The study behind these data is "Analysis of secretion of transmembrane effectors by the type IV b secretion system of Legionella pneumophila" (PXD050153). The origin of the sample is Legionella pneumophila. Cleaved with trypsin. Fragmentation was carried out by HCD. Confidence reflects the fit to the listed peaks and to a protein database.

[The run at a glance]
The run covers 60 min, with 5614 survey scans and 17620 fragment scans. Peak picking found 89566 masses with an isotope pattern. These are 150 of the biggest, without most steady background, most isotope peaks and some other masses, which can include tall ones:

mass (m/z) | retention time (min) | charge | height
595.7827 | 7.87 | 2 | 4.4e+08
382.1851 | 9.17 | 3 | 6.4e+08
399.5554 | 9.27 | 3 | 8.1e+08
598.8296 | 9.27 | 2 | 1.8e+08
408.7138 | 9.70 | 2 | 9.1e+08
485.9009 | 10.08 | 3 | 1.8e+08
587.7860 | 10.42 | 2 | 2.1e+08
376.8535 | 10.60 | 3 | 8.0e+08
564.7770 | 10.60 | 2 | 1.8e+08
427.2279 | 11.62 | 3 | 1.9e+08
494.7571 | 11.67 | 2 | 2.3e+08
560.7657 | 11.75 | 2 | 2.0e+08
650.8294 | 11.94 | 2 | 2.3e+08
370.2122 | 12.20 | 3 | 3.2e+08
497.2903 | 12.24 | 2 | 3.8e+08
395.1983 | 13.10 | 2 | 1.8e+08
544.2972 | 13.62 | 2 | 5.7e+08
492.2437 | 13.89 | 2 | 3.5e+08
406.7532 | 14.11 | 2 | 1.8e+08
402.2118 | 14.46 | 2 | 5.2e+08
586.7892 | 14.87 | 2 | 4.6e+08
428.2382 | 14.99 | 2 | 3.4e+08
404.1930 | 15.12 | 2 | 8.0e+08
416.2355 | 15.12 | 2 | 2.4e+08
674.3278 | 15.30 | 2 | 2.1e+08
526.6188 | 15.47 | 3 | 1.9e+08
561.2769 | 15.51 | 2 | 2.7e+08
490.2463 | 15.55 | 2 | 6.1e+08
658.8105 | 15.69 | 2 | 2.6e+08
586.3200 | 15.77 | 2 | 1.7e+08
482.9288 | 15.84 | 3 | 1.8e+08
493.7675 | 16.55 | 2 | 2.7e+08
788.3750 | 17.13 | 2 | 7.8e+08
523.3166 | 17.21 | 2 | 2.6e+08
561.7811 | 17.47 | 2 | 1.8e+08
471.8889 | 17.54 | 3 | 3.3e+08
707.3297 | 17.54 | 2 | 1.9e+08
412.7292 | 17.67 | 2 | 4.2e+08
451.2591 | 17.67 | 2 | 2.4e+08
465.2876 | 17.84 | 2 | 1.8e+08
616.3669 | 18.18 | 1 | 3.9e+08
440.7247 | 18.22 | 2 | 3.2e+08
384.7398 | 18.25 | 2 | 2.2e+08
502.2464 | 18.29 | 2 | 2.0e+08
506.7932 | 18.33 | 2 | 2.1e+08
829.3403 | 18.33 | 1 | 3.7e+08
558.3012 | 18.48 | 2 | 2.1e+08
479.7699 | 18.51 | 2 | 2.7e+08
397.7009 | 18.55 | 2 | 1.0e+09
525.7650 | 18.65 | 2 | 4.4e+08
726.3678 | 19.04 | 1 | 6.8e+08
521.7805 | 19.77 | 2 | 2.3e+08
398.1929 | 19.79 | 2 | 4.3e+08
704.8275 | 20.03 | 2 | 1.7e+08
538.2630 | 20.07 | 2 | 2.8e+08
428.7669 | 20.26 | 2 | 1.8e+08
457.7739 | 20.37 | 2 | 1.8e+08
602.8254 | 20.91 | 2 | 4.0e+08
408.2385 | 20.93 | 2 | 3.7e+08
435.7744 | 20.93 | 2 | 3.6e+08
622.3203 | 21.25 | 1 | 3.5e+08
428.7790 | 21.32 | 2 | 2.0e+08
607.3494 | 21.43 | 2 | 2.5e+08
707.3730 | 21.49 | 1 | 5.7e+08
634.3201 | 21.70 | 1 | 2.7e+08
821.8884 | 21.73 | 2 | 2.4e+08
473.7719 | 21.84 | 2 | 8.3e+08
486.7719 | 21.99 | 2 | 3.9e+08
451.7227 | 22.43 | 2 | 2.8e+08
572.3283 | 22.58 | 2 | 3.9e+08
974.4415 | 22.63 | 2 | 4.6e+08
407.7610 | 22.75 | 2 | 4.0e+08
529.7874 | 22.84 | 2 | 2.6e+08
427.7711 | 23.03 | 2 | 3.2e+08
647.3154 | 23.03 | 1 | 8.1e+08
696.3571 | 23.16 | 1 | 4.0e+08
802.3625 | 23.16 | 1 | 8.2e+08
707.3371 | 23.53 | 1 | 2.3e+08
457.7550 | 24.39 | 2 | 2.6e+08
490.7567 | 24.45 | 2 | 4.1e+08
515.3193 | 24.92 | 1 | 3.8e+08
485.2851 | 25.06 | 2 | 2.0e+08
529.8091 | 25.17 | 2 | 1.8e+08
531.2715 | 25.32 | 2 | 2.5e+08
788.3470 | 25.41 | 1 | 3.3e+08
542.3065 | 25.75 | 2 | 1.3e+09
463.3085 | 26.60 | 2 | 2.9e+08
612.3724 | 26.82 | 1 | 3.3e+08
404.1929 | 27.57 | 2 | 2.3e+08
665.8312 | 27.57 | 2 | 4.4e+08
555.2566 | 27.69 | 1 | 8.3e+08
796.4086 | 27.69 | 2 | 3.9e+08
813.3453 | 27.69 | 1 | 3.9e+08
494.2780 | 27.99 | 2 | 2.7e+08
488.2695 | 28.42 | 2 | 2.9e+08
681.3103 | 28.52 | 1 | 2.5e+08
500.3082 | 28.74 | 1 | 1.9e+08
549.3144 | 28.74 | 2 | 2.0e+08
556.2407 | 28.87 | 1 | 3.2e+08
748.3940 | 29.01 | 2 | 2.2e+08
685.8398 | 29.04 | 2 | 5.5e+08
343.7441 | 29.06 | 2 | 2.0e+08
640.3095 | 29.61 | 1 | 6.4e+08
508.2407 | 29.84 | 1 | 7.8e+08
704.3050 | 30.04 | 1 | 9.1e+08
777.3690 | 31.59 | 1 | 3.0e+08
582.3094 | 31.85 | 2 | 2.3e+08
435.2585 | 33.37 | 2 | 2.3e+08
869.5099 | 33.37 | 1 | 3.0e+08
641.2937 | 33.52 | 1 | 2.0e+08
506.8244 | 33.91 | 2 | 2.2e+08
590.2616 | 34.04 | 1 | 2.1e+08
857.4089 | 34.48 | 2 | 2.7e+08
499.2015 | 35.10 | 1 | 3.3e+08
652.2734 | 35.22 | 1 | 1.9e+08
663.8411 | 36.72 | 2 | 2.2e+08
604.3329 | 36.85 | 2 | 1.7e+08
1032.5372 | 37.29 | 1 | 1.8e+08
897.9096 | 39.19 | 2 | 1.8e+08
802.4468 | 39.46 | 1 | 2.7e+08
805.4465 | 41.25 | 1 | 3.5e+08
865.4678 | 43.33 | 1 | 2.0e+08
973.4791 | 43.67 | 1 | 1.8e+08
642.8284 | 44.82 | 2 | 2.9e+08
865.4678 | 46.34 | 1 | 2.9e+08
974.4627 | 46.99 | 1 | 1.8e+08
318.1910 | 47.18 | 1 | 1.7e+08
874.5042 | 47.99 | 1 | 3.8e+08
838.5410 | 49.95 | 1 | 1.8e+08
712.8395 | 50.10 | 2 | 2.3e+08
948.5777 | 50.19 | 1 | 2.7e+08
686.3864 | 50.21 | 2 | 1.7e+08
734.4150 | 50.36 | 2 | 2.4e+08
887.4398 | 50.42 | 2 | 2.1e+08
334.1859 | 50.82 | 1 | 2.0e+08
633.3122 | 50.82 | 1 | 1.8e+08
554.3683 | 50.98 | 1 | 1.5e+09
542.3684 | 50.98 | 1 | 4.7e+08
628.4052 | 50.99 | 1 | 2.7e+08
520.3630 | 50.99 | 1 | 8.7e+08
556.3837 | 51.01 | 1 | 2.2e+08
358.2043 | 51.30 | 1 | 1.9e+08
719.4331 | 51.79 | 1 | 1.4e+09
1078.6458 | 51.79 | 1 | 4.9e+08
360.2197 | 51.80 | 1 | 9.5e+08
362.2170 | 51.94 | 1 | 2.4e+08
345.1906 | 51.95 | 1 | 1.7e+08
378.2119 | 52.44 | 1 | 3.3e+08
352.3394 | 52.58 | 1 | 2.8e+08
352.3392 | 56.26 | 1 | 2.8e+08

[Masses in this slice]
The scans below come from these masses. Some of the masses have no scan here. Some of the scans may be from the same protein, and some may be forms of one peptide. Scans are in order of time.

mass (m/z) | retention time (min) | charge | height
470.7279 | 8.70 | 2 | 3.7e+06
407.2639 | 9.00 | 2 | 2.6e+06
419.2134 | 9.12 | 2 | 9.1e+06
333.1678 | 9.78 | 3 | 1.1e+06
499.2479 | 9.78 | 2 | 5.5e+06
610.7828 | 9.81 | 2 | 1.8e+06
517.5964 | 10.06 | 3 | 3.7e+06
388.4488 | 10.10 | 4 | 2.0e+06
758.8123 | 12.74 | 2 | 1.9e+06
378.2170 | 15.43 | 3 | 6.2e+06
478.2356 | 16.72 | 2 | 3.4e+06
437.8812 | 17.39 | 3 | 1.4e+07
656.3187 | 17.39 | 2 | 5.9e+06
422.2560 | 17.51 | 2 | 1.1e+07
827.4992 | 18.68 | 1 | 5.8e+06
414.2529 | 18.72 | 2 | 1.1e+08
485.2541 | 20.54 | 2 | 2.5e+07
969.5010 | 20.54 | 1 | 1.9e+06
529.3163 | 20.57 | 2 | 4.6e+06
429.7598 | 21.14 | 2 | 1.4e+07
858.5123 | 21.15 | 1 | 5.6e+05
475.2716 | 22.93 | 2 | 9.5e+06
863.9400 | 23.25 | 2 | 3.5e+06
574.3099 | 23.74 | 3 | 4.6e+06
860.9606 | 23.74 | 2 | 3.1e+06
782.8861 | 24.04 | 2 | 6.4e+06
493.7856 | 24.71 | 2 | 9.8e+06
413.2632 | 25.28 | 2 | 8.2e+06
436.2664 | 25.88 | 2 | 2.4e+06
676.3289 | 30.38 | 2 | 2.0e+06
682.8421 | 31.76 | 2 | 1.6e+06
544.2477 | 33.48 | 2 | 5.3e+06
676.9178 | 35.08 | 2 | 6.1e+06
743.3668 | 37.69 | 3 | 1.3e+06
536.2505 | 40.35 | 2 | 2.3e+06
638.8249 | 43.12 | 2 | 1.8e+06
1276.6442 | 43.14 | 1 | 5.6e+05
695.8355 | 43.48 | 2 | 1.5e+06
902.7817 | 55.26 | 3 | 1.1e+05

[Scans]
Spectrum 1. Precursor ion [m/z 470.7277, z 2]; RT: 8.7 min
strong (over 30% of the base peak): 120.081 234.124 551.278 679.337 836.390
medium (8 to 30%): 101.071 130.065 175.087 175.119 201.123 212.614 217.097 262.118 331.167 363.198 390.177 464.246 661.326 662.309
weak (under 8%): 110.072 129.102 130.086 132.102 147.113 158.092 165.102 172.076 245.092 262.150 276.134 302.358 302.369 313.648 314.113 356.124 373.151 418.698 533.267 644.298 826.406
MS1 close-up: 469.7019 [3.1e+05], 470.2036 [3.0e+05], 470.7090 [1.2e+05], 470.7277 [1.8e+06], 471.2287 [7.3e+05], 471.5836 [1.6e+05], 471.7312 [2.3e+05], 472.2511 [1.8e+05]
Top candidate: NFQSTTSR (prob. 99%)
From: Lipoprotein (lpg2995, Q5ZR88)
Fragment assignments: 551.278 [y5] | 234.124 [a2] | 679.337 [y6] | 120.081 [F immonium] | 662.309 [y6-NH3] | 262.118 [b2] | 464.246 [y4] | 101.071 [Q immonium] | 661.326 [y6-H2O] | 175.119 [y1] | 363.198 [y3] | 390.177 [b3] | 331.167 [y6-H2O++] | 262.150 [y2] | 276.134 [int(FQ)] | 245.092 [b2-NH3] | 373.151 [b3-NH3] | 533.267 [y5-H2O] | 826.406 [y7] | 158.092 [y1-NH3]

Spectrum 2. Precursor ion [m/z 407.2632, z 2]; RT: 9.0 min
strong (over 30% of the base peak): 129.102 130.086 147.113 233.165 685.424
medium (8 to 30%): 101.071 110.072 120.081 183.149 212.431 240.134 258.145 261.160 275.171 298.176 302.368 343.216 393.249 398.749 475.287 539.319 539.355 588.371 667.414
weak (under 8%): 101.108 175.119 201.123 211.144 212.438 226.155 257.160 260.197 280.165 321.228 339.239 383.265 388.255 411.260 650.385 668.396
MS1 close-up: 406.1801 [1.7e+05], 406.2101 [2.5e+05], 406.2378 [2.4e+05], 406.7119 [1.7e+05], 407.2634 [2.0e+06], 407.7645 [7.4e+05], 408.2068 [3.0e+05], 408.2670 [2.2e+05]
Top candidate: KEPLAKK (prob. 45%) or PTVKLQK (prob. 25%)
More than one peptide fits the precursor and some of the fragments.
From: Membrane-fusion protein (acrA_1, A0A378K185), if the peptide is right
Fragment assignments (best match): 685.424 [y6] | 129.102 [y1-H2O] | 147.113 [y1] | 130.086 [y1-NH3] | 343.216 [y6++] | 398.749 [parent-NH3++] | 539.355 [y5-NH3] | 183.149 [int(PL-CO)] | 667.414 [b6] | 258.145 [b2] | 261.160 [b5-H2O++] | 240.134 [b2-H2O] | 539.319 [b5] | 101.108 [a1] | 668.396 [y6-NH3] | 211.144 [int(PL)] | 650.385 [b6-NH3]

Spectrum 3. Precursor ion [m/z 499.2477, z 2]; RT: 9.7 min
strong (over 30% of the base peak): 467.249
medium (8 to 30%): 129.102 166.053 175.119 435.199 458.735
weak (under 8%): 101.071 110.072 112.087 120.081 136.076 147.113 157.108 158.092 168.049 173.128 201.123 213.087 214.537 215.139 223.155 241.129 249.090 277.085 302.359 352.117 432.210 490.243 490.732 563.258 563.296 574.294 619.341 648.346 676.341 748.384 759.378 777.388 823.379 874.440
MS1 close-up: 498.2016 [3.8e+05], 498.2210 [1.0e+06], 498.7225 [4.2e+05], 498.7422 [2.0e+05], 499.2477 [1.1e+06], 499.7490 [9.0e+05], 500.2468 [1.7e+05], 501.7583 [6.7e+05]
Top candidate: RYDQLM[Oxidation]R (prob. 98%)
From: NADH-quinone oxidoreductase subunit H (nuoH, Q5ZRU5)
Fragment assignments: 467.249 [parent-CH4SO++] | 175.119 [y1] | 435.199 [b3] | 676.341 [b5] | 777.388 [y6-CH4SO] | 563.258 [b4] | 759.378 [b6-CH4SO] | 158.092 [y1-NH3] | 157.108 [y1-H2O] | 101.071 [Q immonium] | 112.087 [R-NH3 immonium] | 648.346 [a5] | 136.076 [Y immonium] | 563.296 [y4] | 490.243 [parent-H2O++] | 490.732 [parent-NH3++] | 823.379 [b6]

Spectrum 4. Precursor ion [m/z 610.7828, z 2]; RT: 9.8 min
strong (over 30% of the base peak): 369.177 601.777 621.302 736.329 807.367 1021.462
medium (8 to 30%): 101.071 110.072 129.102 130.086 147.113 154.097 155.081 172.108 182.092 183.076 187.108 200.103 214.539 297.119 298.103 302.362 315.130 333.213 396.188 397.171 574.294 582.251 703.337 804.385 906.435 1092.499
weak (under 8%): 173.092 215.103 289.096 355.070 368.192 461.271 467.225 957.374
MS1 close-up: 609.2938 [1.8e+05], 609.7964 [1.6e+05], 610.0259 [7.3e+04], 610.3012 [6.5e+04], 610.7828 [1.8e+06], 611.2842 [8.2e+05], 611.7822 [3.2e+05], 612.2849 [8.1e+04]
Top candidate: QADVADC[Carbamidomethyl]QSVK (prob. 99%)
From: Enoyl-[acyl-carrier-protein] reductase FabL (fabL, A0AAN5Q458)
Fragment assignments: 807.367 [y7] | 601.777 [parent-H2O++] | 736.329 [y6] | 1021.462 [y9] | 621.302 [y5] | 298.103 [b3-NH3] | 172.108 [a2] | 147.113 [y1] | 187.108 [int(SV)] | 906.435 [y8] | 297.119 [b3-H2O] | 182.092 [b2-H2O] | 183.076 [b2-NH3] | 397.171 [b4-NH3] | 200.103 [b2] | 315.130 [b3] | 333.213 [y3] | 582.251 [b6-H2O] | 130.086 [y1-NH3] | 129.102 [y1-H2O] | 101.071 [a1] | 1092.499 [y10] | 396.188 [b4-H2O] | 957.374 [b9-H2O] | 467.225 [b5-H2O] | 215.103 [int(DV)] | 461.271 [y4] | 289.096 [int(C[Carbamidomethyl]Q)]

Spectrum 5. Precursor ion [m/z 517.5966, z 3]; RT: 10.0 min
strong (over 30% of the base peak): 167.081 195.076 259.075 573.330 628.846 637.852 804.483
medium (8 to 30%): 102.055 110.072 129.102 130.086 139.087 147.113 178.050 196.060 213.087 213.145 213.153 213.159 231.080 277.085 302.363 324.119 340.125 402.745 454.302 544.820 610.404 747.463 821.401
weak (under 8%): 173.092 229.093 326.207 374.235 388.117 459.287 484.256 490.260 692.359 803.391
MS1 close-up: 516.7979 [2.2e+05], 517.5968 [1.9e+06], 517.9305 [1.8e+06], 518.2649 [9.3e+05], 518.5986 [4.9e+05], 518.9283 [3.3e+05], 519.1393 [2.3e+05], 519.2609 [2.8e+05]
Top candidate: EM[Oxidation]EGGNIGHRPPLK (prob. 99%)
From: Glutamine synthetase (glnA_1, A0A128UQH5)
Fragment assignments: 259.075 [b2-H2O] | 573.330 [y11++] | 637.852 [y12++] | 804.483 [y7] | 628.846 [y12-H2O++] | 147.113 [y1] | 454.302 [y4] | 129.102 [y1-H2O] | 747.463 [y6] | 130.086 [y1-NH3] | 102.055 [a1] | 610.404 [y5] | 544.820 [y10++] | 213.087 [b2-CH4SO] | 402.745 [y7++] | 110.072 [H immonium] | 277.085 [b2] | 229.093 [int(GGN)] | 388.117 [b3-H2O] | 459.287 [y8++] | 374.235 [y6++]

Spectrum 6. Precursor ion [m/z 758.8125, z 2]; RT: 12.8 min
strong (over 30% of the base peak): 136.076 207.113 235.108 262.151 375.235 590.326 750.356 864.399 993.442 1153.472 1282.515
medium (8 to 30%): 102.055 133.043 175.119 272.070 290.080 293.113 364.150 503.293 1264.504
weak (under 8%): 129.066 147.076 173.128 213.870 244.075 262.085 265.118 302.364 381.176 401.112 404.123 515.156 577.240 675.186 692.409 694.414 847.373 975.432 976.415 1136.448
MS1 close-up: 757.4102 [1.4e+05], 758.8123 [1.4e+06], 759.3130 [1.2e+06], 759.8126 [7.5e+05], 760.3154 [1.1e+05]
Top candidate: AYEC[Carbamidomethyl]ENC[Carbamidomethyl]SQLSR (prob. 99%)
From: DUF4785 family protein (JBJ86_05130, A0AAN5T055)
Fragment assignments: 207.113 [a2] | 864.399 [y7] | 1153.472 [y9] | 235.108 [b2] | 136.076 [Y immonium] | 262.151 [y2] | 993.442 [y8] | 590.326 [y5] | 1282.515 [y10] | 750.356 [y6] | 375.235 [y3] | 175.119 [y1] | 290.080 [int(EC[Carbamidomethyl])] | 503.293 [y4] | 272.070 [int(EC[Carbamidomethyl]-H2O)] | 364.150 [b3] | 1264.504 [y10-H2O] | 293.113 [int(YE)] | 133.043 [C(cam) immonium] | 102.055 [E immonium] | 577.240 [y9++] | 262.085 [int(EC[Carbamidomethyl]-CO)] | 404.123 [int(C[Carbamidomethyl]EN)] | 975.432 [y8-H2O] | 847.373 [y7-NH3] | 1136.448 [y9-NH3] | 265.118 [int(YE-CO)] | 976.415 [y8-NH3]

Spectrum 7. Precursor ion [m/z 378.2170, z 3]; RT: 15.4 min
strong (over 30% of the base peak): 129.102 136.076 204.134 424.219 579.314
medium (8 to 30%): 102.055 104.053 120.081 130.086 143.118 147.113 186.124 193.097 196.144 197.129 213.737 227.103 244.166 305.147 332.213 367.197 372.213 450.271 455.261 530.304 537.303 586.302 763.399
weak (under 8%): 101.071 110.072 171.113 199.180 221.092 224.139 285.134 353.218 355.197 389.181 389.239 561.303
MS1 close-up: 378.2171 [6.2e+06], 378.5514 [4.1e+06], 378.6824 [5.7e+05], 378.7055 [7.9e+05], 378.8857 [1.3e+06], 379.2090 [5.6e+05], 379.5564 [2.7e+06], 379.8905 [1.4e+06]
Top candidate: QIKPELGYGK (prob. 99%)
From: DUF4785 family protein (JBJ86_05130, A0AAN5T055)
Fragment assignments: 129.102 [y1-H2O] | 424.219 [y4] | 204.134 [y2] | 579.314 [b5-NH3] | 136.076 [Y immonium] | 147.113 [y1] | 130.086 [y1-NH3] | 537.303 [y5] | 763.399 [y7] | 372.213 [parent-H2O+++] | 367.197 [y3] | 143.118 [int(LG-CO)] | 186.124 [y2-H2O] | 450.271 [b4-NH3] | 193.097 [int(GY-CO)] | 102.055 [E immonium] | 227.103 [int(PE)] | 353.218 [b3-NH3] | 221.092 [int(GY)] | 224.139 [b2-H2O] | 171.113 [int(LG)] | 355.197 [int(KPE)] | 101.071 [a1]

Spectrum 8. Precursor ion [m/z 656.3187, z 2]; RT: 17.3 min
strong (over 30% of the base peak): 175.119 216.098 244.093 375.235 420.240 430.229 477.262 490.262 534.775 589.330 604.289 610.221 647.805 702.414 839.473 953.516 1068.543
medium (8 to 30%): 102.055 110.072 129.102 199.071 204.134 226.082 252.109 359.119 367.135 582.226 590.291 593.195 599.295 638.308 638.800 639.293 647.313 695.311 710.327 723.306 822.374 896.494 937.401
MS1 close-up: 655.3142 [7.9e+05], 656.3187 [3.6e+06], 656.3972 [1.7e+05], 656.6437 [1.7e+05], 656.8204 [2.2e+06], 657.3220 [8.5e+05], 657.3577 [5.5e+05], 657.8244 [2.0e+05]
Top candidate: NEDGGHIVDSLR (prob. 99%)
From: Lipoprotein (lpg2995, Q5ZR88)
Fragment assignments: 589.330 [y5] | 702.414 [y6] | 375.235 [y3] | 1068.543 [y10] | 534.775 [y10++] | 953.516 [y9] | 477.262 [y9++] | 490.262 [y4] | 216.098 [a2] | 647.805 [parent-NH3++] | 610.221 [b6] | 175.119 [y1] | 244.093 [b2] | 420.240 [y7++] | 839.473 [y7] | 110.072 [H immonium] | 723.306 [b7] | 226.082 [b2-H2O] | 582.226 [a6] | 896.494 [y8] | 599.295 [y11++] | 590.291 [y11-H2O++] | 937.401 [b9] | 647.313 [parent-H2O++] | 359.119 [b3] | 695.311 [a7] | 822.374 [b8] | 102.055 [E immonium] | 593.195 [b6-NH3] | 367.135 [int(DGGH)] | 252.109 [int(GGH)]

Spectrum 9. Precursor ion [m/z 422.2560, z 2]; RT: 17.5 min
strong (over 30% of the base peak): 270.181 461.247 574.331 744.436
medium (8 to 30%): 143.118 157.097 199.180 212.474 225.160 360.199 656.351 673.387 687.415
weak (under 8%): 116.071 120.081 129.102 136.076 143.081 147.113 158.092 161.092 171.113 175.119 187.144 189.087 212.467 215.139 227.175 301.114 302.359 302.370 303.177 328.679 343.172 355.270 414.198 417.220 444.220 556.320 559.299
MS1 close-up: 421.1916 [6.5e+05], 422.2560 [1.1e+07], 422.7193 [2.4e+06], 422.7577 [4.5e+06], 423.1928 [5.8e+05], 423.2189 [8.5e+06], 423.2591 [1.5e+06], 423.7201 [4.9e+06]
Top candidate: VGLITGGAR (prob. 99%)
From: Enoyl-[acyl-carrier-protein] reductase FabL (fabL, A0AAN5Q458)
Fragment assignments: 461.247 [y5] | 574.331 [y6] | 744.436 [y8] | 270.181 [b3] | 360.199 [y4] | 143.118 [int(GL-CO)] | 199.180 [int(LI-CO)] | 687.415 [y7] | 157.097 [b2] | 175.119 [y1] | 171.113 [int(GL)] | 129.102 [a2] | 227.175 [int(LI)] | 444.220 [y5-NH3] | 303.177 [y3] | 556.320 [y6-H2O] | 215.139 [int(IT)] | 343.172 [y4-NH3] | 187.144 [int(IT-CO)] | 158.092 [y1-NH3]

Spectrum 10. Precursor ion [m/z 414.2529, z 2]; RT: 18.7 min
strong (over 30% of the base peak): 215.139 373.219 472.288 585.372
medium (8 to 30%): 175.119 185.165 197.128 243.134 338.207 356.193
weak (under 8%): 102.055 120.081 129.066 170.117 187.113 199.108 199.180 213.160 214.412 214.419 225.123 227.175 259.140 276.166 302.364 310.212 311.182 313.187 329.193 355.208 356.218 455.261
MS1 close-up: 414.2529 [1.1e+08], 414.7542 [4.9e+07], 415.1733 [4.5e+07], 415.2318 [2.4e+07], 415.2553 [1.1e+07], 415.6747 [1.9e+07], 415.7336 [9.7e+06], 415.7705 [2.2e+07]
Top candidate: EIIVPTR (prob. 99%)
From: NADH-quinone oxidoreductase subunit H (nuoH, Q5ZRU5)
Fragment assignments: 373.219 [y3] | 585.372 [y5] | 215.139 [a2] | 472.288 [y4] | 197.128 [int(VP)] | 338.207 [b3-H2O] | 175.119 [y1] | 185.165 [int(IV-CO)] | 243.134 [b2] | 356.193 [y3-NH3] | 310.212 [int(IVP)] | 213.160 [int(IV)] | 225.123 [b2-H2O] | 355.208 [y3-H2O] | 276.166 [y2] | 199.108 [int(PT)] | 102.055 [a1] | 356.218 [b3] | 199.180 [int(II-CO)] | 259.140 [y2-NH3] | 455.261 [y4-NH3] | 227.175 [int(II)]

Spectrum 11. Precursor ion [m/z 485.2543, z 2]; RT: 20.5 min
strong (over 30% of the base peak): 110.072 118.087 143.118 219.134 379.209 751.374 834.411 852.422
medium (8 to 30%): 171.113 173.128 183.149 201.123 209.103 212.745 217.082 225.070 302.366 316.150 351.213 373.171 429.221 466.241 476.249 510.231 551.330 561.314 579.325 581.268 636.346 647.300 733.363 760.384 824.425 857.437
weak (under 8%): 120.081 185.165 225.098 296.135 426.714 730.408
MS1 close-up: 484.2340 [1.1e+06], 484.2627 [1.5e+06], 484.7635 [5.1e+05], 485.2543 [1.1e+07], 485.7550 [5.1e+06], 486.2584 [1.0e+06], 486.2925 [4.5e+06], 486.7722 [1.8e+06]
Top candidate: GLAHSLGDTV (prob. 99%)
From: Lipoprotein (lpg2995, Q5ZR88)
Fragment assignments: 118.087 [y1] | 751.374 [b8] | 219.134 [y2] | 143.118 [a2] | 110.072 [H immonium] | 834.411 [b9-H2O] | 379.209 [b4] | 852.422 [b9] | 466.241 [b5] | 579.325 [b6] | 171.113 [b2] | 636.346 [b7] | 201.123 [y2-H2O] | 561.314 [b6-H2O] | 351.213 [a4] | 733.363 [b8-H2O] | 209.103 [int(AH)] | 316.150 [y3-H2O] | 551.330 [a6] | 217.082 [int(DT)] | 373.171 [y4-H2O] | 824.425 [a9] | 476.249 [parent-H2O++] | 296.135 [int(AHS)] | 225.098 [int(HS)] | 426.714 [b9++]

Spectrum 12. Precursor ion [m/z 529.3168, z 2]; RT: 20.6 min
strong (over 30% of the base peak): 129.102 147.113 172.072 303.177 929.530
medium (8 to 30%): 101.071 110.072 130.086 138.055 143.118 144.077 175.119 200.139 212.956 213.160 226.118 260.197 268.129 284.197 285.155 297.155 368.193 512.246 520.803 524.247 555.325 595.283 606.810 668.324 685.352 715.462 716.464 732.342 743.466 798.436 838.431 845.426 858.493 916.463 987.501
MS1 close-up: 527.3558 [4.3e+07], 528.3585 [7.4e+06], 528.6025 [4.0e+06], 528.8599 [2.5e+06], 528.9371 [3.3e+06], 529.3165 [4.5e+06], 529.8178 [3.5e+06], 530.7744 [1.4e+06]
Top candidate: KADELQILK (prob. 99%)
From: Glutamine synthetase (glnA_1, A0A128UQH5)
Fragment assignments: 129.102 [y1-H2O] | 147.113 [y1] | 929.530 [y8] | 858.493 [y7] | 798.436 [b7] | 260.197 [y2] | 130.086 [y1-NH3] | 685.352 [b6] | 520.803 [parent-NH3++] | 297.155 [b3-H2O] | 200.139 [b2] | 101.071 [Q immonium] | 668.324 [b6-NH3] | 743.466 [y6]
Likely co-fragmented peptide: NGLSPQAAIHAGYER (3+), giving 172.072 [b2] | 175.119 [y1] | 285.155 [b3] | 524.247 [y4] | 595.283 [y5] | 732.342 [y6] | 845.426 [y7] | 916.463 [y8] | 987.501 [y9]

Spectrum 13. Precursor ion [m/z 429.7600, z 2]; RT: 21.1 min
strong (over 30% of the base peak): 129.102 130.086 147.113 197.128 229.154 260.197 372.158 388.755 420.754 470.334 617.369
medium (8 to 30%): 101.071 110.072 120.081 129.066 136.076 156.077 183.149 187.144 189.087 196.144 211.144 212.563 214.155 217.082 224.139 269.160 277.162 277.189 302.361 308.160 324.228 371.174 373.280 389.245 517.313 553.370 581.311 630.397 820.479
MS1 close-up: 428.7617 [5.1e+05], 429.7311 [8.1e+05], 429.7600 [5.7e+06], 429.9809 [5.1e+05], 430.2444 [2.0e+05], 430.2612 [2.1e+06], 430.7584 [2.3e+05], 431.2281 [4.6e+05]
Top candidate: QIM[Oxidation]PLLK (prob. 99%)
From: Lipoprotein (lpg2995, Q5ZR88)
Fragment assignments: 470.334 [y4] | 147.113 [y1] | 420.754 [parent-H2O++] | 372.158 [b3-NH3] | 260.197 [y2] | 129.102 [y1-H2O] | 130.086 [y1-NH3] | 617.369 [y5] | 211.144 [int(PL)] | 214.155 [a2] | 581.311 [b5-H2O] | 553.370 [y5-CH4SO] | 371.174 [b3-H2O] | 324.228 [int(PLL)] | 183.149 [int(PL-CO)] | 224.139 [b2-H2O] | 373.280 [y3] | 101.071 [a1]

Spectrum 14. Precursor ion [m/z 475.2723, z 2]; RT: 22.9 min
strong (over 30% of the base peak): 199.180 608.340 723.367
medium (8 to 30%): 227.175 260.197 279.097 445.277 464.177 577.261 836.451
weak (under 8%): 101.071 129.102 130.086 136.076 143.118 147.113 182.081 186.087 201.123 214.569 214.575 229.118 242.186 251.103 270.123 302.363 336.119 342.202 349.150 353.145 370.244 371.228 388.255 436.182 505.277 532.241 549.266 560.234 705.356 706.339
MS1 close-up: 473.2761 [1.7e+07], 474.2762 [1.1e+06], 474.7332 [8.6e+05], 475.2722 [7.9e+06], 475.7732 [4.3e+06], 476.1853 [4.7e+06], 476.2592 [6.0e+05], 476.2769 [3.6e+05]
Top candidate: LIDYGQLK (prob. 99%)
From: DUF4785 family protein (JBJ86_05130, A0AAN5T055)
Fragment assignments: 199.180 [a2] | 723.367 [y6] | 608.340 [y5] | 836.451 [y7] | 227.175 [b2] | 464.177 [int(DYGQ)] | 279.097 [int(DY)] | 445.277 [y4] | 260.197 [y2] | 129.102 [y1-H2O] | 251.103 [int(DY-CO)] | 349.150 [int(YGQ)] | 136.076 [Y immonium] | 147.113 [y1] | 101.071 [Q immonium] | 342.202 [b3] | 186.087 [int(GQ)] | 706.339 [y6-NH3] | 336.119 [int(DYG)] | 371.228 [y3-NH3] | 130.086 [y1-NH3] | 201.123 [int(ID-CO)] | 388.255 [y3] | 242.186 [y2-H2O] | 370.244 [y3-H2O] | 705.356 [y6-H2O] | 229.118 [int(ID)]

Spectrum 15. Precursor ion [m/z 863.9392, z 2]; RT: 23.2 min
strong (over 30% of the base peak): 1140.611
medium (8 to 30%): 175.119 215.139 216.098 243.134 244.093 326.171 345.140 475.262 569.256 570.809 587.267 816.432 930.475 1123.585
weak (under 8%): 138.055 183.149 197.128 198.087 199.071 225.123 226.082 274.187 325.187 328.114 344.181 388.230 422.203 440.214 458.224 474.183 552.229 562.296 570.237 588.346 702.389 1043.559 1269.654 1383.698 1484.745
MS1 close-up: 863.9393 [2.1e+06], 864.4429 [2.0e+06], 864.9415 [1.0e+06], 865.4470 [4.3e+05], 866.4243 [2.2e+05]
Top candidate: EITNEPLNNNISNVR (prob. 50%) or EITNEPLNNNLSNVR (prob. 50%)
The I/L forms fit the peaks equally well.
From: DUF4785 family protein (JBJ86_05130, A0AAN5T055)
Fragment assignments (best match): 1140.611 [y10] | 570.809 [y10++] | 475.262 [y4] | 930.475 [y8] | 216.098 [int(TN)] | 215.139 [a2] | 345.140 [int(TNE)] | 569.256 [b5-H2O] | 816.432 [y7] | 587.267 [b5] | 175.119 [y1] | 326.171 [b3-H2O] | 243.134 [b2] | 244.093 [int(NE)] | 1123.585 [y10-NH3] | 702.389 [y6] | 588.346 [y5] | 1269.654 [y11] | 1043.559 [y9] | 1383.698 [y12] | 440.214 [b4-H2O] | 274.187 [y2] | 388.230 [y3] | 226.082 [int(NE-H2O)] | 1484.745 [y13] | 562.296 [y10-NH3++] | 458.224 [b4] | 198.087 [int(TN-H2O)] | 344.181 [b3] | 225.123 [b2-H2O] | 325.187 [int(PLN)] | 570.237 [b5-NH3]

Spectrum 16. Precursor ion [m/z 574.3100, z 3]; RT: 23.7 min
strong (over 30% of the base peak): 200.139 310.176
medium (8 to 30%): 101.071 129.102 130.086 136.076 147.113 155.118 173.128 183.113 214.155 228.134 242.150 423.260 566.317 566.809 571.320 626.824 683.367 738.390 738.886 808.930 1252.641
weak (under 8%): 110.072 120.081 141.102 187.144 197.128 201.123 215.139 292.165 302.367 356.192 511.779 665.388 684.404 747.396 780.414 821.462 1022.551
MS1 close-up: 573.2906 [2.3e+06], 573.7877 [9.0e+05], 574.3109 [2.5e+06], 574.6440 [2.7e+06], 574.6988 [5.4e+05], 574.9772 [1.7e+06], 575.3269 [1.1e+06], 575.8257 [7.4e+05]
Top candidate: NIQITENKDEIIYK (prob. 50%) or NIQITENKDELIYK (prob. 50%)
The I/L forms fit the peaks equally well.
From: Hsp20/alpha crystallin family protein (C3928_01640, A0A2S6F7R9)
Fragment assignments (best match): 200.139 [a2] | 310.176 [y2] | 147.113 [y1] | 738.886 [y12-NH3++] | 129.102 [y1-H2O] | 136.076 [Y immonium] | 228.134 [b2] | 214.155 [int(IQ-CO)] | 626.824 [y10++] | 242.150 [int(IQ)] | 683.367 [y11++] | 738.390 [y12-H2O++] | 101.071 [Q immonium] | 1252.641 [y10] | 130.086 [y1-NH3] | 423.260 [y3] | 197.128 [int(IT-H2O)] | 780.414 [y6] | 747.396 [y12++] | 187.144 [int(IT-CO)] | 356.192 [b3] | 215.139 [int(IT)] | 1022.551 [y8] | 511.779 [y8++] | 292.165 [y2-H2O] | 665.388 [y5]

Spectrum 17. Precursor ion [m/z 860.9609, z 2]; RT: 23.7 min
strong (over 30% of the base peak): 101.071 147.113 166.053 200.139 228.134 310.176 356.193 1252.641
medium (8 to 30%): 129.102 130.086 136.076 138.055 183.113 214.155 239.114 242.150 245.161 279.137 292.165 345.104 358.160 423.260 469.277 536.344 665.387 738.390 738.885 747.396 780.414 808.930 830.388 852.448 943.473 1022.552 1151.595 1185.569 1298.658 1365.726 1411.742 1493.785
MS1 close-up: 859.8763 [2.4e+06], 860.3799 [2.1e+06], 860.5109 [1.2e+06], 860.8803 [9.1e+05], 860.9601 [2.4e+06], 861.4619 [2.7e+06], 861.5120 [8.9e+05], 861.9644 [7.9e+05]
Top candidate: NIQITENKDEIIYK (prob. 50%) or NIQITENKDELIYK (prob. 50%)
The I/L forms fit the peaks equally well.
From: Hsp20/alpha crystallin family protein (C3928_01640, A0A2S6F7R9)
Fragment assignments (best match): 200.139 [a2] | 356.193 [b3] | 310.176 [y2] | 1252.641 [y10] | 228.134 [b2] | 147.113 [y1] | 101.071 [Q immonium] | 129.102 [y1-H2O] | 1365.726 [y11] | 423.260 [y3] | 738.885 [y12-NH3++] | 136.076 [Y immonium] | 747.396 [y12++] | 242.150 [int(IQ)] | 1298.658 [b11] | 469.277 [b4] | 130.086 [y1-NH3] | 1022.552 [y8] | 1185.569 [b10] | 1151.595 [y9] | 1493.785 [y12] | 665.387 [y5] | 536.344 [y4] | 214.155 [int(IQ-CO)] | 738.390 [y12-H2O++] | 852.448 [parent-NH3++] | 292.165 [y2-H2O] | 358.160 [int(DEI)] | 1411.742 [b12] | 780.414 [y6]

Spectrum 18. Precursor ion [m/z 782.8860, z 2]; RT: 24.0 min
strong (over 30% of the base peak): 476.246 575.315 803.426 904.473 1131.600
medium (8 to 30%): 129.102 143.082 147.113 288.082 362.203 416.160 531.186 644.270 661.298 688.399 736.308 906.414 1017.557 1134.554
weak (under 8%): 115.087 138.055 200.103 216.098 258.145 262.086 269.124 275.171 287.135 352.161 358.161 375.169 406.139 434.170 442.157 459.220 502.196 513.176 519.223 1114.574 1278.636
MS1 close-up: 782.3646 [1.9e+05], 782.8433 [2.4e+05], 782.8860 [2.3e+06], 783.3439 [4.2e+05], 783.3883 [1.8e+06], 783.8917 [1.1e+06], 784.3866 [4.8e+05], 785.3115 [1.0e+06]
Top candidate: AAGSM[Oxidation]NLTDIVNSQK (prob. 99%)
From: NADH-quinone oxidoreductase subunit H (nuoH, Q5ZRU5)
Fragment assignments: 904.473 [y8] | 476.246 [y4] | 575.315 [y5] | 803.426 [y7] | 1131.600 [y10] | 1017.557 [y9] | 362.203 [y3] | 688.399 [y6] | 531.186 [b6-NH3] | 147.113 [y1] | 143.082 [b2] | 644.270 [b7-NH3] | 129.102 [y1-H2O] | 661.298 [b7] | 416.160 [b5-H2O] | 200.103 [b3] | 459.220 [y4-NH3] | 262.086 [int(M[Oxidation]N)] | 275.171 [y2] | 1278.636 [y11] | 115.087 [a2] | 287.135 [b4] | 258.145 [y2-NH3] | 269.124 [b4-H2O] | 434.170 [b5] | 406.139 [int(GSM[Oxidation]N)] | 375.169 [int(M[Oxidation]NL)] | 216.098 [int(SQ)] | 1114.574 [y10-NH3]

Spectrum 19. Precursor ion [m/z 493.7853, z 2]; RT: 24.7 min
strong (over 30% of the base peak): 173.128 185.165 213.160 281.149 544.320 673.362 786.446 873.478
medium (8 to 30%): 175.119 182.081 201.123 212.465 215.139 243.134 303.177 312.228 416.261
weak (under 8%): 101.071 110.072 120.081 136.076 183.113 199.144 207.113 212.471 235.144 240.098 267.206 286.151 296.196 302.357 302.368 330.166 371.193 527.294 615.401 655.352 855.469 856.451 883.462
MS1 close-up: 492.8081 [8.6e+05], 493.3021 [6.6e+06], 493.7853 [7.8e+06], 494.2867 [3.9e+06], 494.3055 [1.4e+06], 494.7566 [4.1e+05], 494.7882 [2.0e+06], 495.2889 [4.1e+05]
Top candidate: ISLEQLQR (prob. 99%)
From: DUF4785 family protein (JBJ86_05130, A0AAN5T055)
Fragment assignments: 873.478 [y7] | 786.446 [y6] | 673.362 [y5] | 173.128 [a2] | 544.320 [y4] | 201.123 [b2] | 175.119 [y1] | 416.261 [y3] | 215.139 [int(LE-CO)] | 303.177 [y2] | 243.134 [int(LE)] | 296.196 [b3-H2O] | 855.469 [y7-H2O] | 183.113 [b2-H2O] | 655.352 [y5-H2O] | 856.451 [y7-NH3] | 527.294 [y4-NH3] | 101.071 [Q immonium] | 286.151 [y2-NH3] | 371.193 [int(LEQ)] | 330.166 [int(SLE)]

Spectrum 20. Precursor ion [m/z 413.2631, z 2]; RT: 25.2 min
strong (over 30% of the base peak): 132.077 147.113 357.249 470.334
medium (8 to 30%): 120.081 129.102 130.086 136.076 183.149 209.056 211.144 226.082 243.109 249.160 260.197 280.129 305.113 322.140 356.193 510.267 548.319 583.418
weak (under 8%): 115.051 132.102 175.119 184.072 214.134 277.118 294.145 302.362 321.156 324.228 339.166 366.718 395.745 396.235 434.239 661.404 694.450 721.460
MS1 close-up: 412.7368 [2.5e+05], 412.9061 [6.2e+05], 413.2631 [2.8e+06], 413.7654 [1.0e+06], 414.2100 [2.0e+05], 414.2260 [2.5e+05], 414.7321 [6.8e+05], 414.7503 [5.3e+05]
Top candidate: NQLLPLK (prob. 99%)
From: DUF4785 family protein (JBJ86_05130, A0AAN5T055)
Fragment assignments: 357.249 [y3] | 470.334 [y4] | 147.113 [y1] | 243.109 [b2] | 129.102 [y1-H2O] | 583.418 [y5] | 548.319 [b5-H2O] | 226.082 [b2-NH3] | 130.086 [y1-NH3] | 211.144 [int(LP)] | 356.193 [b3] | 183.149 [int(LP-CO)] | 260.197 [y2] | 324.228 [int(LLP)] | 694.450 [y6-NH3] | 661.404 [b6-H2O] | 339.166 [b3-NH3]

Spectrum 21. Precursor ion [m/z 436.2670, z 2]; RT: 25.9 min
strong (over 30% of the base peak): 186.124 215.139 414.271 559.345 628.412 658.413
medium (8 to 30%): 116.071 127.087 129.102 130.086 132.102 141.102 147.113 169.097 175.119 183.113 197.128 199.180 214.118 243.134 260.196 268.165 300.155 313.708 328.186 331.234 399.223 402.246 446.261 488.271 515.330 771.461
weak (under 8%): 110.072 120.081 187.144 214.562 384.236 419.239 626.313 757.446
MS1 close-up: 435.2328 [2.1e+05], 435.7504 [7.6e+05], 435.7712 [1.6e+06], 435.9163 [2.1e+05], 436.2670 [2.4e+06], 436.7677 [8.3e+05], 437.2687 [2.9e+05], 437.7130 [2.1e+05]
Top candidate: NVVLDAIK (prob. 99%)
From: Glutamine synthetase (glnA_1, A0A128UQH5)
Fragment assignments: 186.124 [a2] | 658.413 [y6] | 559.345 [y5] | 399.223 [int(VLDA)] | 129.102 [y1-H2O] | 214.118 [b2] | 147.113 [y1] | 446.261 [y4] | 300.155 [int(LDA)] | 328.186 [int(VLD)] | 260.196 [y2] | 331.234 [y3] | 130.086 [y1-NH3]

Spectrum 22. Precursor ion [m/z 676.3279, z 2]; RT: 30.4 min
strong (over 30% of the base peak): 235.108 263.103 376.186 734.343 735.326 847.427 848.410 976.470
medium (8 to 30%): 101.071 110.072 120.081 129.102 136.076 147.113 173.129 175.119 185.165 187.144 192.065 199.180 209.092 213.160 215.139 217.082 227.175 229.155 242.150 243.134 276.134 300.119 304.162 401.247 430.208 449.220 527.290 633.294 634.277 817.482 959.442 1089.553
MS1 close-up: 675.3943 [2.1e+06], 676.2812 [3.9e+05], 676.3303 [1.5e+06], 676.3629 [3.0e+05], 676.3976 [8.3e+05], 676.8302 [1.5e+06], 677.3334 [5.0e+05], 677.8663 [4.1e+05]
Top candidate: DFLQITNSQ[Deamidated]ER (prob. 70%) or DFLQITN[Deamidated]SQER (prob. 25%)
Positional isomers that this scan does not fully resolve.
From: Lipoprotein (lpg2995, Q5ZR88)
Fragment assignments (best match): 263.103 [b2] | 235.108 [a2] | 976.470 [y8] | 735.326 [y6] | 848.410 [y7] | 376.186 [b3] | 242.150 [int(LQ)] | 120.081 [F immonium] | 215.139 [int(IT)] | 187.144 [int(IT-CO)] | 1089.553 [y9] | 175.119 [y1] | 634.277 [y5] | 101.071 [Q immonium] | 959.442 [y8-NH3] | 217.082 [int(SQ[Deamidated])] | 304.162 [y2]

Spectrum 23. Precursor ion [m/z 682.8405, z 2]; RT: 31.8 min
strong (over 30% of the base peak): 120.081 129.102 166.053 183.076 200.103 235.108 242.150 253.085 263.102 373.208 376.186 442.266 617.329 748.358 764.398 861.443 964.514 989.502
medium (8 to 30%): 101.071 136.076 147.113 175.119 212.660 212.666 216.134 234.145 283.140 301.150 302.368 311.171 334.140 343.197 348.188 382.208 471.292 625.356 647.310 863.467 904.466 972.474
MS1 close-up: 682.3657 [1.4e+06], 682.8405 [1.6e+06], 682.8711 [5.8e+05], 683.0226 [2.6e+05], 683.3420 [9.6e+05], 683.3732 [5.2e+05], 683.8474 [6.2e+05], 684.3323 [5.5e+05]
Top candidate: DFLQITNSQE[Methyl]R (prob. 85%)
From: Lipoprotein (lpg2995, Q5ZR88)
Fragment assignments: 748.358 [y6] | 263.102 [b2] | 861.443 [y7] | 235.108 [a2] | 617.329 [b5] | 989.502 [y8] | 242.150 [int(LQ)] | 120.081 [F immonium] | 376.186 [b3] | 647.310 [y5] | 301.150 [y2-NH3] | 101.071 [Q immonium] | 175.119 [y1] | 972.474 [y8-NH3] | 343.197 [int(QIT)] | 348.188 [a3]

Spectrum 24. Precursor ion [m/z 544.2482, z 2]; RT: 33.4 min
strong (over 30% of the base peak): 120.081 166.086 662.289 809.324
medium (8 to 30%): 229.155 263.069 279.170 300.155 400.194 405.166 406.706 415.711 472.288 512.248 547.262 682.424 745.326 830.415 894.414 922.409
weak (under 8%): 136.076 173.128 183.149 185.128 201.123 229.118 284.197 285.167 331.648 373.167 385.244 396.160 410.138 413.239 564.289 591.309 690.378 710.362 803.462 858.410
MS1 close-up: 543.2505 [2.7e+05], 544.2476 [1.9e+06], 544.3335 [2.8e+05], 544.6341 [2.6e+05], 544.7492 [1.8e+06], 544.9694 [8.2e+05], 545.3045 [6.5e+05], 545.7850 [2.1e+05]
Top candidate: RQDFDM[Oxidation]IF (prob. 99%)
From: Lipoprotein (lpg2995, Q5ZR88)
Fragment assignments: 809.324 [b6] | 662.289 [b5] | 120.081 [F immonium] | 166.086 [y1] | 894.414 [a7] | 745.326 [b6-CH4SO] | 400.194 [b3] | 922.409 [b7] | 547.262 [b4] | 405.166 [b6++] | 263.069 [int(DM[Oxidation])] | 279.170 [y2] | 512.248 [parent-CH4SO++] | 331.648 [b5++] | 858.410 [b7-CH4SO] | 285.167 [b2] | 396.160 [b6-H2O++] | 410.138 [int(FDM[Oxidation])]

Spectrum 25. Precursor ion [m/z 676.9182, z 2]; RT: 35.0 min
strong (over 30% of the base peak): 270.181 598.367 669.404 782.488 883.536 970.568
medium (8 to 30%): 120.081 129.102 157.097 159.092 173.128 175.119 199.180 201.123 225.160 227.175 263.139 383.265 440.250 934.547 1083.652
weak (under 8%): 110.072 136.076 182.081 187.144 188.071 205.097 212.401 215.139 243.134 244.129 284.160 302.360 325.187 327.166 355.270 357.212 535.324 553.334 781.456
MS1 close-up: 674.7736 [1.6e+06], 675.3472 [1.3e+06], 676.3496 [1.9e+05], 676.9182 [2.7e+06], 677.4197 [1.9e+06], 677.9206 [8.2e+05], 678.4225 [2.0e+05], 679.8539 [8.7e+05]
Top candidate: GVIISTLAPGAVVR (prob. 99%)
From: DUF4785 family protein (JBJ86_05130, A0AAN5T055)
Fragment assignments: 598.367 [y6] | 970.568 [y10] | 669.404 [y7] | 270.181 [b3] | 782.488 [y8] | 883.536 [y9] | 1083.652 [y11] | 199.180 [int(II-CO)] | 383.265 [b4] | 157.097 [b2] | 129.102 [a2] | 201.123 [int(IS)] | 227.175 [int(II)] | 175.119 [y1] | 173.128 [int(IS-CO)] | 553.334 [b6-H2O] | 355.270 [a4] | 325.187 [int(PGAV)] | 187.144 [int(TL-CO)] | 215.139 [int(TL)]

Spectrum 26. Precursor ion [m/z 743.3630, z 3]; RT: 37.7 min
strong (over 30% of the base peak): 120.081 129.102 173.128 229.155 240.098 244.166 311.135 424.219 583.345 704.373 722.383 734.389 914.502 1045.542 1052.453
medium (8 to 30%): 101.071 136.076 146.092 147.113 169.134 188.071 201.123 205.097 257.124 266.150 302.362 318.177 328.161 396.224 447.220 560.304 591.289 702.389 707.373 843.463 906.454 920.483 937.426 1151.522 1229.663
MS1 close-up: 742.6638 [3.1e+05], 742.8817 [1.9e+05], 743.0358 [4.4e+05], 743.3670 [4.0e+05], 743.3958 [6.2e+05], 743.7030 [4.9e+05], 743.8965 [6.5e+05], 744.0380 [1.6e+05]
Top candidate: EQHITIPVSAVDDDFLENGK via the M+1 peak (prob. 90%)
From: Glutamine synthetase (glnA_1, A0A128UQH5)
Fragment assignments: 1052.453 [y9] | 722.383 [b6] | 704.373 [b6-H2O] | 129.102 [y1-H2O] | 240.098 [b2-H2O] | 120.081 [F immonium] | 318.177 [y3] | 937.426 [y8] | 447.220 [y4] | 1151.522 [y10] | 101.071 [Q immonium] | 147.113 [y1] | 591.289 [b5-H2O] | 707.373 [y6] | 560.304 [y5]

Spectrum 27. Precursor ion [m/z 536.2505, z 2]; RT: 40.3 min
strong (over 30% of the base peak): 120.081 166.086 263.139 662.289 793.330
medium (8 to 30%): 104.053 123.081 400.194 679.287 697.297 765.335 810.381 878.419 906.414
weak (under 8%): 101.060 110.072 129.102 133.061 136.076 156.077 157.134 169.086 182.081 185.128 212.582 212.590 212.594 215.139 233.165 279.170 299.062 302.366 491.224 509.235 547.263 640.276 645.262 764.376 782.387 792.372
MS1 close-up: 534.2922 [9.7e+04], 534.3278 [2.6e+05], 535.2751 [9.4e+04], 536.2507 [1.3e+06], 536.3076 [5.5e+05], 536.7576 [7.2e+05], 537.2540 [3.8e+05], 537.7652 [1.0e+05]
Compared with scan 24, this peptide measures about 16.00 Da lighter. Shared peaks include scan 24's b3, b4, b5, y1 and y2. Shifted by that mass: scan 24's b6 to 793.330, b7 to 906.414.
Top candidate: RQDFDMIF (prob. 98%)
From: Lipoprotein (lpg2995, Q5ZR88)
Fragment assignments: 793.330 [b6] | 662.289 [b5] | 166.086 [y1] | 120.081 [F immonium] | 878.419 [a7] | 906.414 [b7] | 104.053 [M immonium] | 765.335 [a6] | 400.194 [b3] | 279.170 [y2] | 645.262 [b5-NH3] | 547.263 [b4]

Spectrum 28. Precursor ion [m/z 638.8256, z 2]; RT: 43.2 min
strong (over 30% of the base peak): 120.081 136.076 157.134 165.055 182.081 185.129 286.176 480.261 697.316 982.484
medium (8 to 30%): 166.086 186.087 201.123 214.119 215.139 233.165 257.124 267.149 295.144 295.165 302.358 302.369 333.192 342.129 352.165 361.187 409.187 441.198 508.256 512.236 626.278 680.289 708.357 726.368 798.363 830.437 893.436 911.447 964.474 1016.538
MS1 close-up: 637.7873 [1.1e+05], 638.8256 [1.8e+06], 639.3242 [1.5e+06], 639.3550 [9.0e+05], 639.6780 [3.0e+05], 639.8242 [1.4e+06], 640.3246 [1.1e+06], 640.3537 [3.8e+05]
Top candidate: ALTPEDVANAIY (prob. 99%)
From: Enoyl-[acyl-carrier-protein] reductase FabL (fabL, A0AAN5Q458)
Fragment assignments: 182.081 [y1] | 185.129 [b2] | 157.134 [a2] | 136.076 [Y immonium] | 982.484 [b10] | 286.176 [b3] | 295.165 [y2] | 342.129 [int(PED)] | 626.278 [int(PEDVAN)] | 964.474 [b10-H2O] | 911.447 [b9] | 186.087 [int(AN)] | 441.198 [int(PEDV)] | 512.236 [int(PEDVA)] | 708.357 [b7-H2O] | 257.124 [int(ANA)] | 893.436 [b9-H2O] | 726.368 [b7] | 215.139 [int(LT)]

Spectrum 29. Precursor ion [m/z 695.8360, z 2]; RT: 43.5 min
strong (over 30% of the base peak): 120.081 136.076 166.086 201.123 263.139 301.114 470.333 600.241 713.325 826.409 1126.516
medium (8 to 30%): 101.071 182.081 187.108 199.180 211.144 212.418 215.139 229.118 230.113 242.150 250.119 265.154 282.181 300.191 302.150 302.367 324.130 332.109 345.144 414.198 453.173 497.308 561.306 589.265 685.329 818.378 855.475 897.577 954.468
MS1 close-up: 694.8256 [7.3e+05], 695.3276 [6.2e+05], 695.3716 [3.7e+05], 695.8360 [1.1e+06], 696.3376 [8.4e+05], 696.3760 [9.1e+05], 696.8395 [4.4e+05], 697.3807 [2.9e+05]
Top candidate: ADHEFLLQGDVF (prob. 99%)
From: Glutamine synthetase (glnA_1, A0A128UQH5)
Fragment assignments: 713.325 [b6] | 826.409 [b7] | 120.081 [F immonium] | 166.086 [y1] | 1126.516 [b10] | 600.241 [b5] | 301.114 [int(QGD)] | 453.173 [b4] | 265.154 [y2] | 954.468 [b8] | 101.071 [Q immonium] | 242.150 [int(LQ)] | 685.329 [a6] | 414.198 [int(LQGD)] | 324.130 [b3]

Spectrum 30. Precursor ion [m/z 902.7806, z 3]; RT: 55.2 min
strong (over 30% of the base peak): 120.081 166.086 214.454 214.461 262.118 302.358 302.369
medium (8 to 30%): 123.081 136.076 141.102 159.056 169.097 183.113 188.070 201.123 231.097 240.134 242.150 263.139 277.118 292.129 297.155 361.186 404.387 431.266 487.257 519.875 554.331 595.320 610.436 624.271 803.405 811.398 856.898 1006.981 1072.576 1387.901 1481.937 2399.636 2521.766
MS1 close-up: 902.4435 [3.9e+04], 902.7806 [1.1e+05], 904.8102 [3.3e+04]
Top candidate: unknown

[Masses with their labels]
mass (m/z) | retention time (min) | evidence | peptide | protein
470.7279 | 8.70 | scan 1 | NFQSTTSR | Lipoprotein (Q5ZR88)
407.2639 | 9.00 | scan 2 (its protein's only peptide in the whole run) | KEPLAKK (only a guess) | Membrane-fusion protein (A0A378K185), if the peptide is right (rests on one peptide)
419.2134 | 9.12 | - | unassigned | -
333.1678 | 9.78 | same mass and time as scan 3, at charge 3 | RYDQLM[Oxidation]R | nuoH
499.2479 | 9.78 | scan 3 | RYDQLM[Oxidation]R | nuoH
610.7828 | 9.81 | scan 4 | QADVADC[Carbamidomethyl]QSVK | fabL
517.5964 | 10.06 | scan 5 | EM[Oxidation]EGGNIGHRPPLK | Glutamine synthetase (A0A128UQH5)
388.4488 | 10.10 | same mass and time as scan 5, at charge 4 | EM[Oxidation]EGGNIGHRPPLK | Glutamine synthetase (A0A128UQH5)
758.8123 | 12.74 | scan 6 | AYEC[Carbamidomethyl]ENC[Carbamidomethyl]SQLSR | DUF4785 family protein (A0AAN5T055)
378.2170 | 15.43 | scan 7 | QIKPELGYGK | DUF4785 family protein (A0AAN5T055)
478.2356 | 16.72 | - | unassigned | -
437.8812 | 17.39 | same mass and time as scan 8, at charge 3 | NEDGGHIVDSLR | Lipoprotein (Q5ZR88)
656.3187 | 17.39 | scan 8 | NEDGGHIVDSLR | Lipoprotein (Q5ZR88)
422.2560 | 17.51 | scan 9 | VGLITGGAR | fabL
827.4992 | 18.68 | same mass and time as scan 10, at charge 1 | EIIVPTR | nuoH
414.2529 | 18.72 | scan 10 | EIIVPTR | nuoH
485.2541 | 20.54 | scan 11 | GLAHSLGDTV | Lipoprotein (Q5ZR88)
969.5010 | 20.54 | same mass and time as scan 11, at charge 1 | GLAHSLGDTV | Lipoprotein (Q5ZR88)
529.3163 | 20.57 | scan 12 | KADELQILK | Glutamine synthetase (A0A128UQH5)
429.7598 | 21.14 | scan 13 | QIM[Oxidation]PLLK | Lipoprotein (Q5ZR88)
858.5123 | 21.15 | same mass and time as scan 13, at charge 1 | QIM[Oxidation]PLLK | Lipoprotein (Q5ZR88)
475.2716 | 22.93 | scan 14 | LIDYGQLK | DUF4785 family protein (A0AAN5T055)
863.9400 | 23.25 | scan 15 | EITNEPLNNNISNVR (I or L uncertain) | DUF4785 family protein (A0AAN5T055)
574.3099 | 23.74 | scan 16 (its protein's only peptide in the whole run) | NIQITENKDEIIYK (I or L uncertain) | Hsp20/alpha crystallin family protein (A0A2S6F7R9) (rests on one peptide)
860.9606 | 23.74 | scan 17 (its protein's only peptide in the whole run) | NIQITENKDEIIYK (I or L uncertain) | Hsp20/alpha crystallin family protein (A0A2S6F7R9) (rests on one peptide)
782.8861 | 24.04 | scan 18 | AAGSM[Oxidation]NLTDIVNSQK | nuoH
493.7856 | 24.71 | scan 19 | ISLEQLQR | DUF4785 family protein (A0AAN5T055)
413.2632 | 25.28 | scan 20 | NQLLPLK | DUF4785 family protein (A0AAN5T055)
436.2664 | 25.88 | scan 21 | NVVLDAIK | Glutamine synthetase (A0A128UQH5)
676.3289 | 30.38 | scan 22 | DFLQITNSQ[Deamidated]ER (site uncertain) | Lipoprotein (Q5ZR88)
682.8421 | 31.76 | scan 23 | DFLQITNSQE[Methyl]R | Lipoprotein (Q5ZR88)
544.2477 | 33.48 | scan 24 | RQDFDM[Oxidation]IF | Lipoprotein (Q5ZR88)
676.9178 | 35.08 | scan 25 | GVIISTLAPGAVVR | DUF4785 family protein (A0AAN5T055)
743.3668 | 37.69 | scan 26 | EQHITIPVSAVDDDFLENGK via the M+1 peak | Glutamine synthetase (A0A128UQH5)
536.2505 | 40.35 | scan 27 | RQDFDMIF | Lipoprotein (Q5ZR88)
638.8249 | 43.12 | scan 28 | ALTPEDVANAIY | fabL
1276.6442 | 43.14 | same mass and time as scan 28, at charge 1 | ALTPEDVANAIY | fabL
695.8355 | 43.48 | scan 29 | ADHEFLLQGDVF | Glutamine synthetase (A0A128UQH5)
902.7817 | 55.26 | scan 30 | unassigned | -

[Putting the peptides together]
- Scans 1, 8, 11, 13, 22, 23, 24 and 27: 6 peptides of Lipoprotein (lpg2995, Q5ZR88). These scans cover residues 407-418, 431-441, 452-467, 477-483 and 594-603 of its 603 residues.
- Scans 3, 10 and 18: 3 peptides of NADH-quinone oxidoreductase subunit H (nuoH, Q5ZRU5). These scans cover residues 68-74, 167-181 and 305-311 of its 340 residues.
- Scans 4, 9 and 28: 3 peptides of Enoyl-[acyl-carrier-protein] reductase FabL (fabL, A0AAN5Q458). These scans cover residues 10-18, 64-74 and 216-227 of its 252 residues.
- Scans 5, 12, 21, 26 and 29: 5 peptides of Glutamine synthetase (glnA_1, A0A128UQH5). These scans cover residues 4-11, 29-48, 164-177, 232-240 and 424-435 of its 469 residues.
- Scans 6, 7, 14, 15, 19, 20 and 25: 7 peptides of DUF4785 family protein (JBJ86_05130, A0AAN5T055). These scans cover residues 29-40, 48-62, 71-92, 111-117, 144-153 and 369-376 of its 392 residues.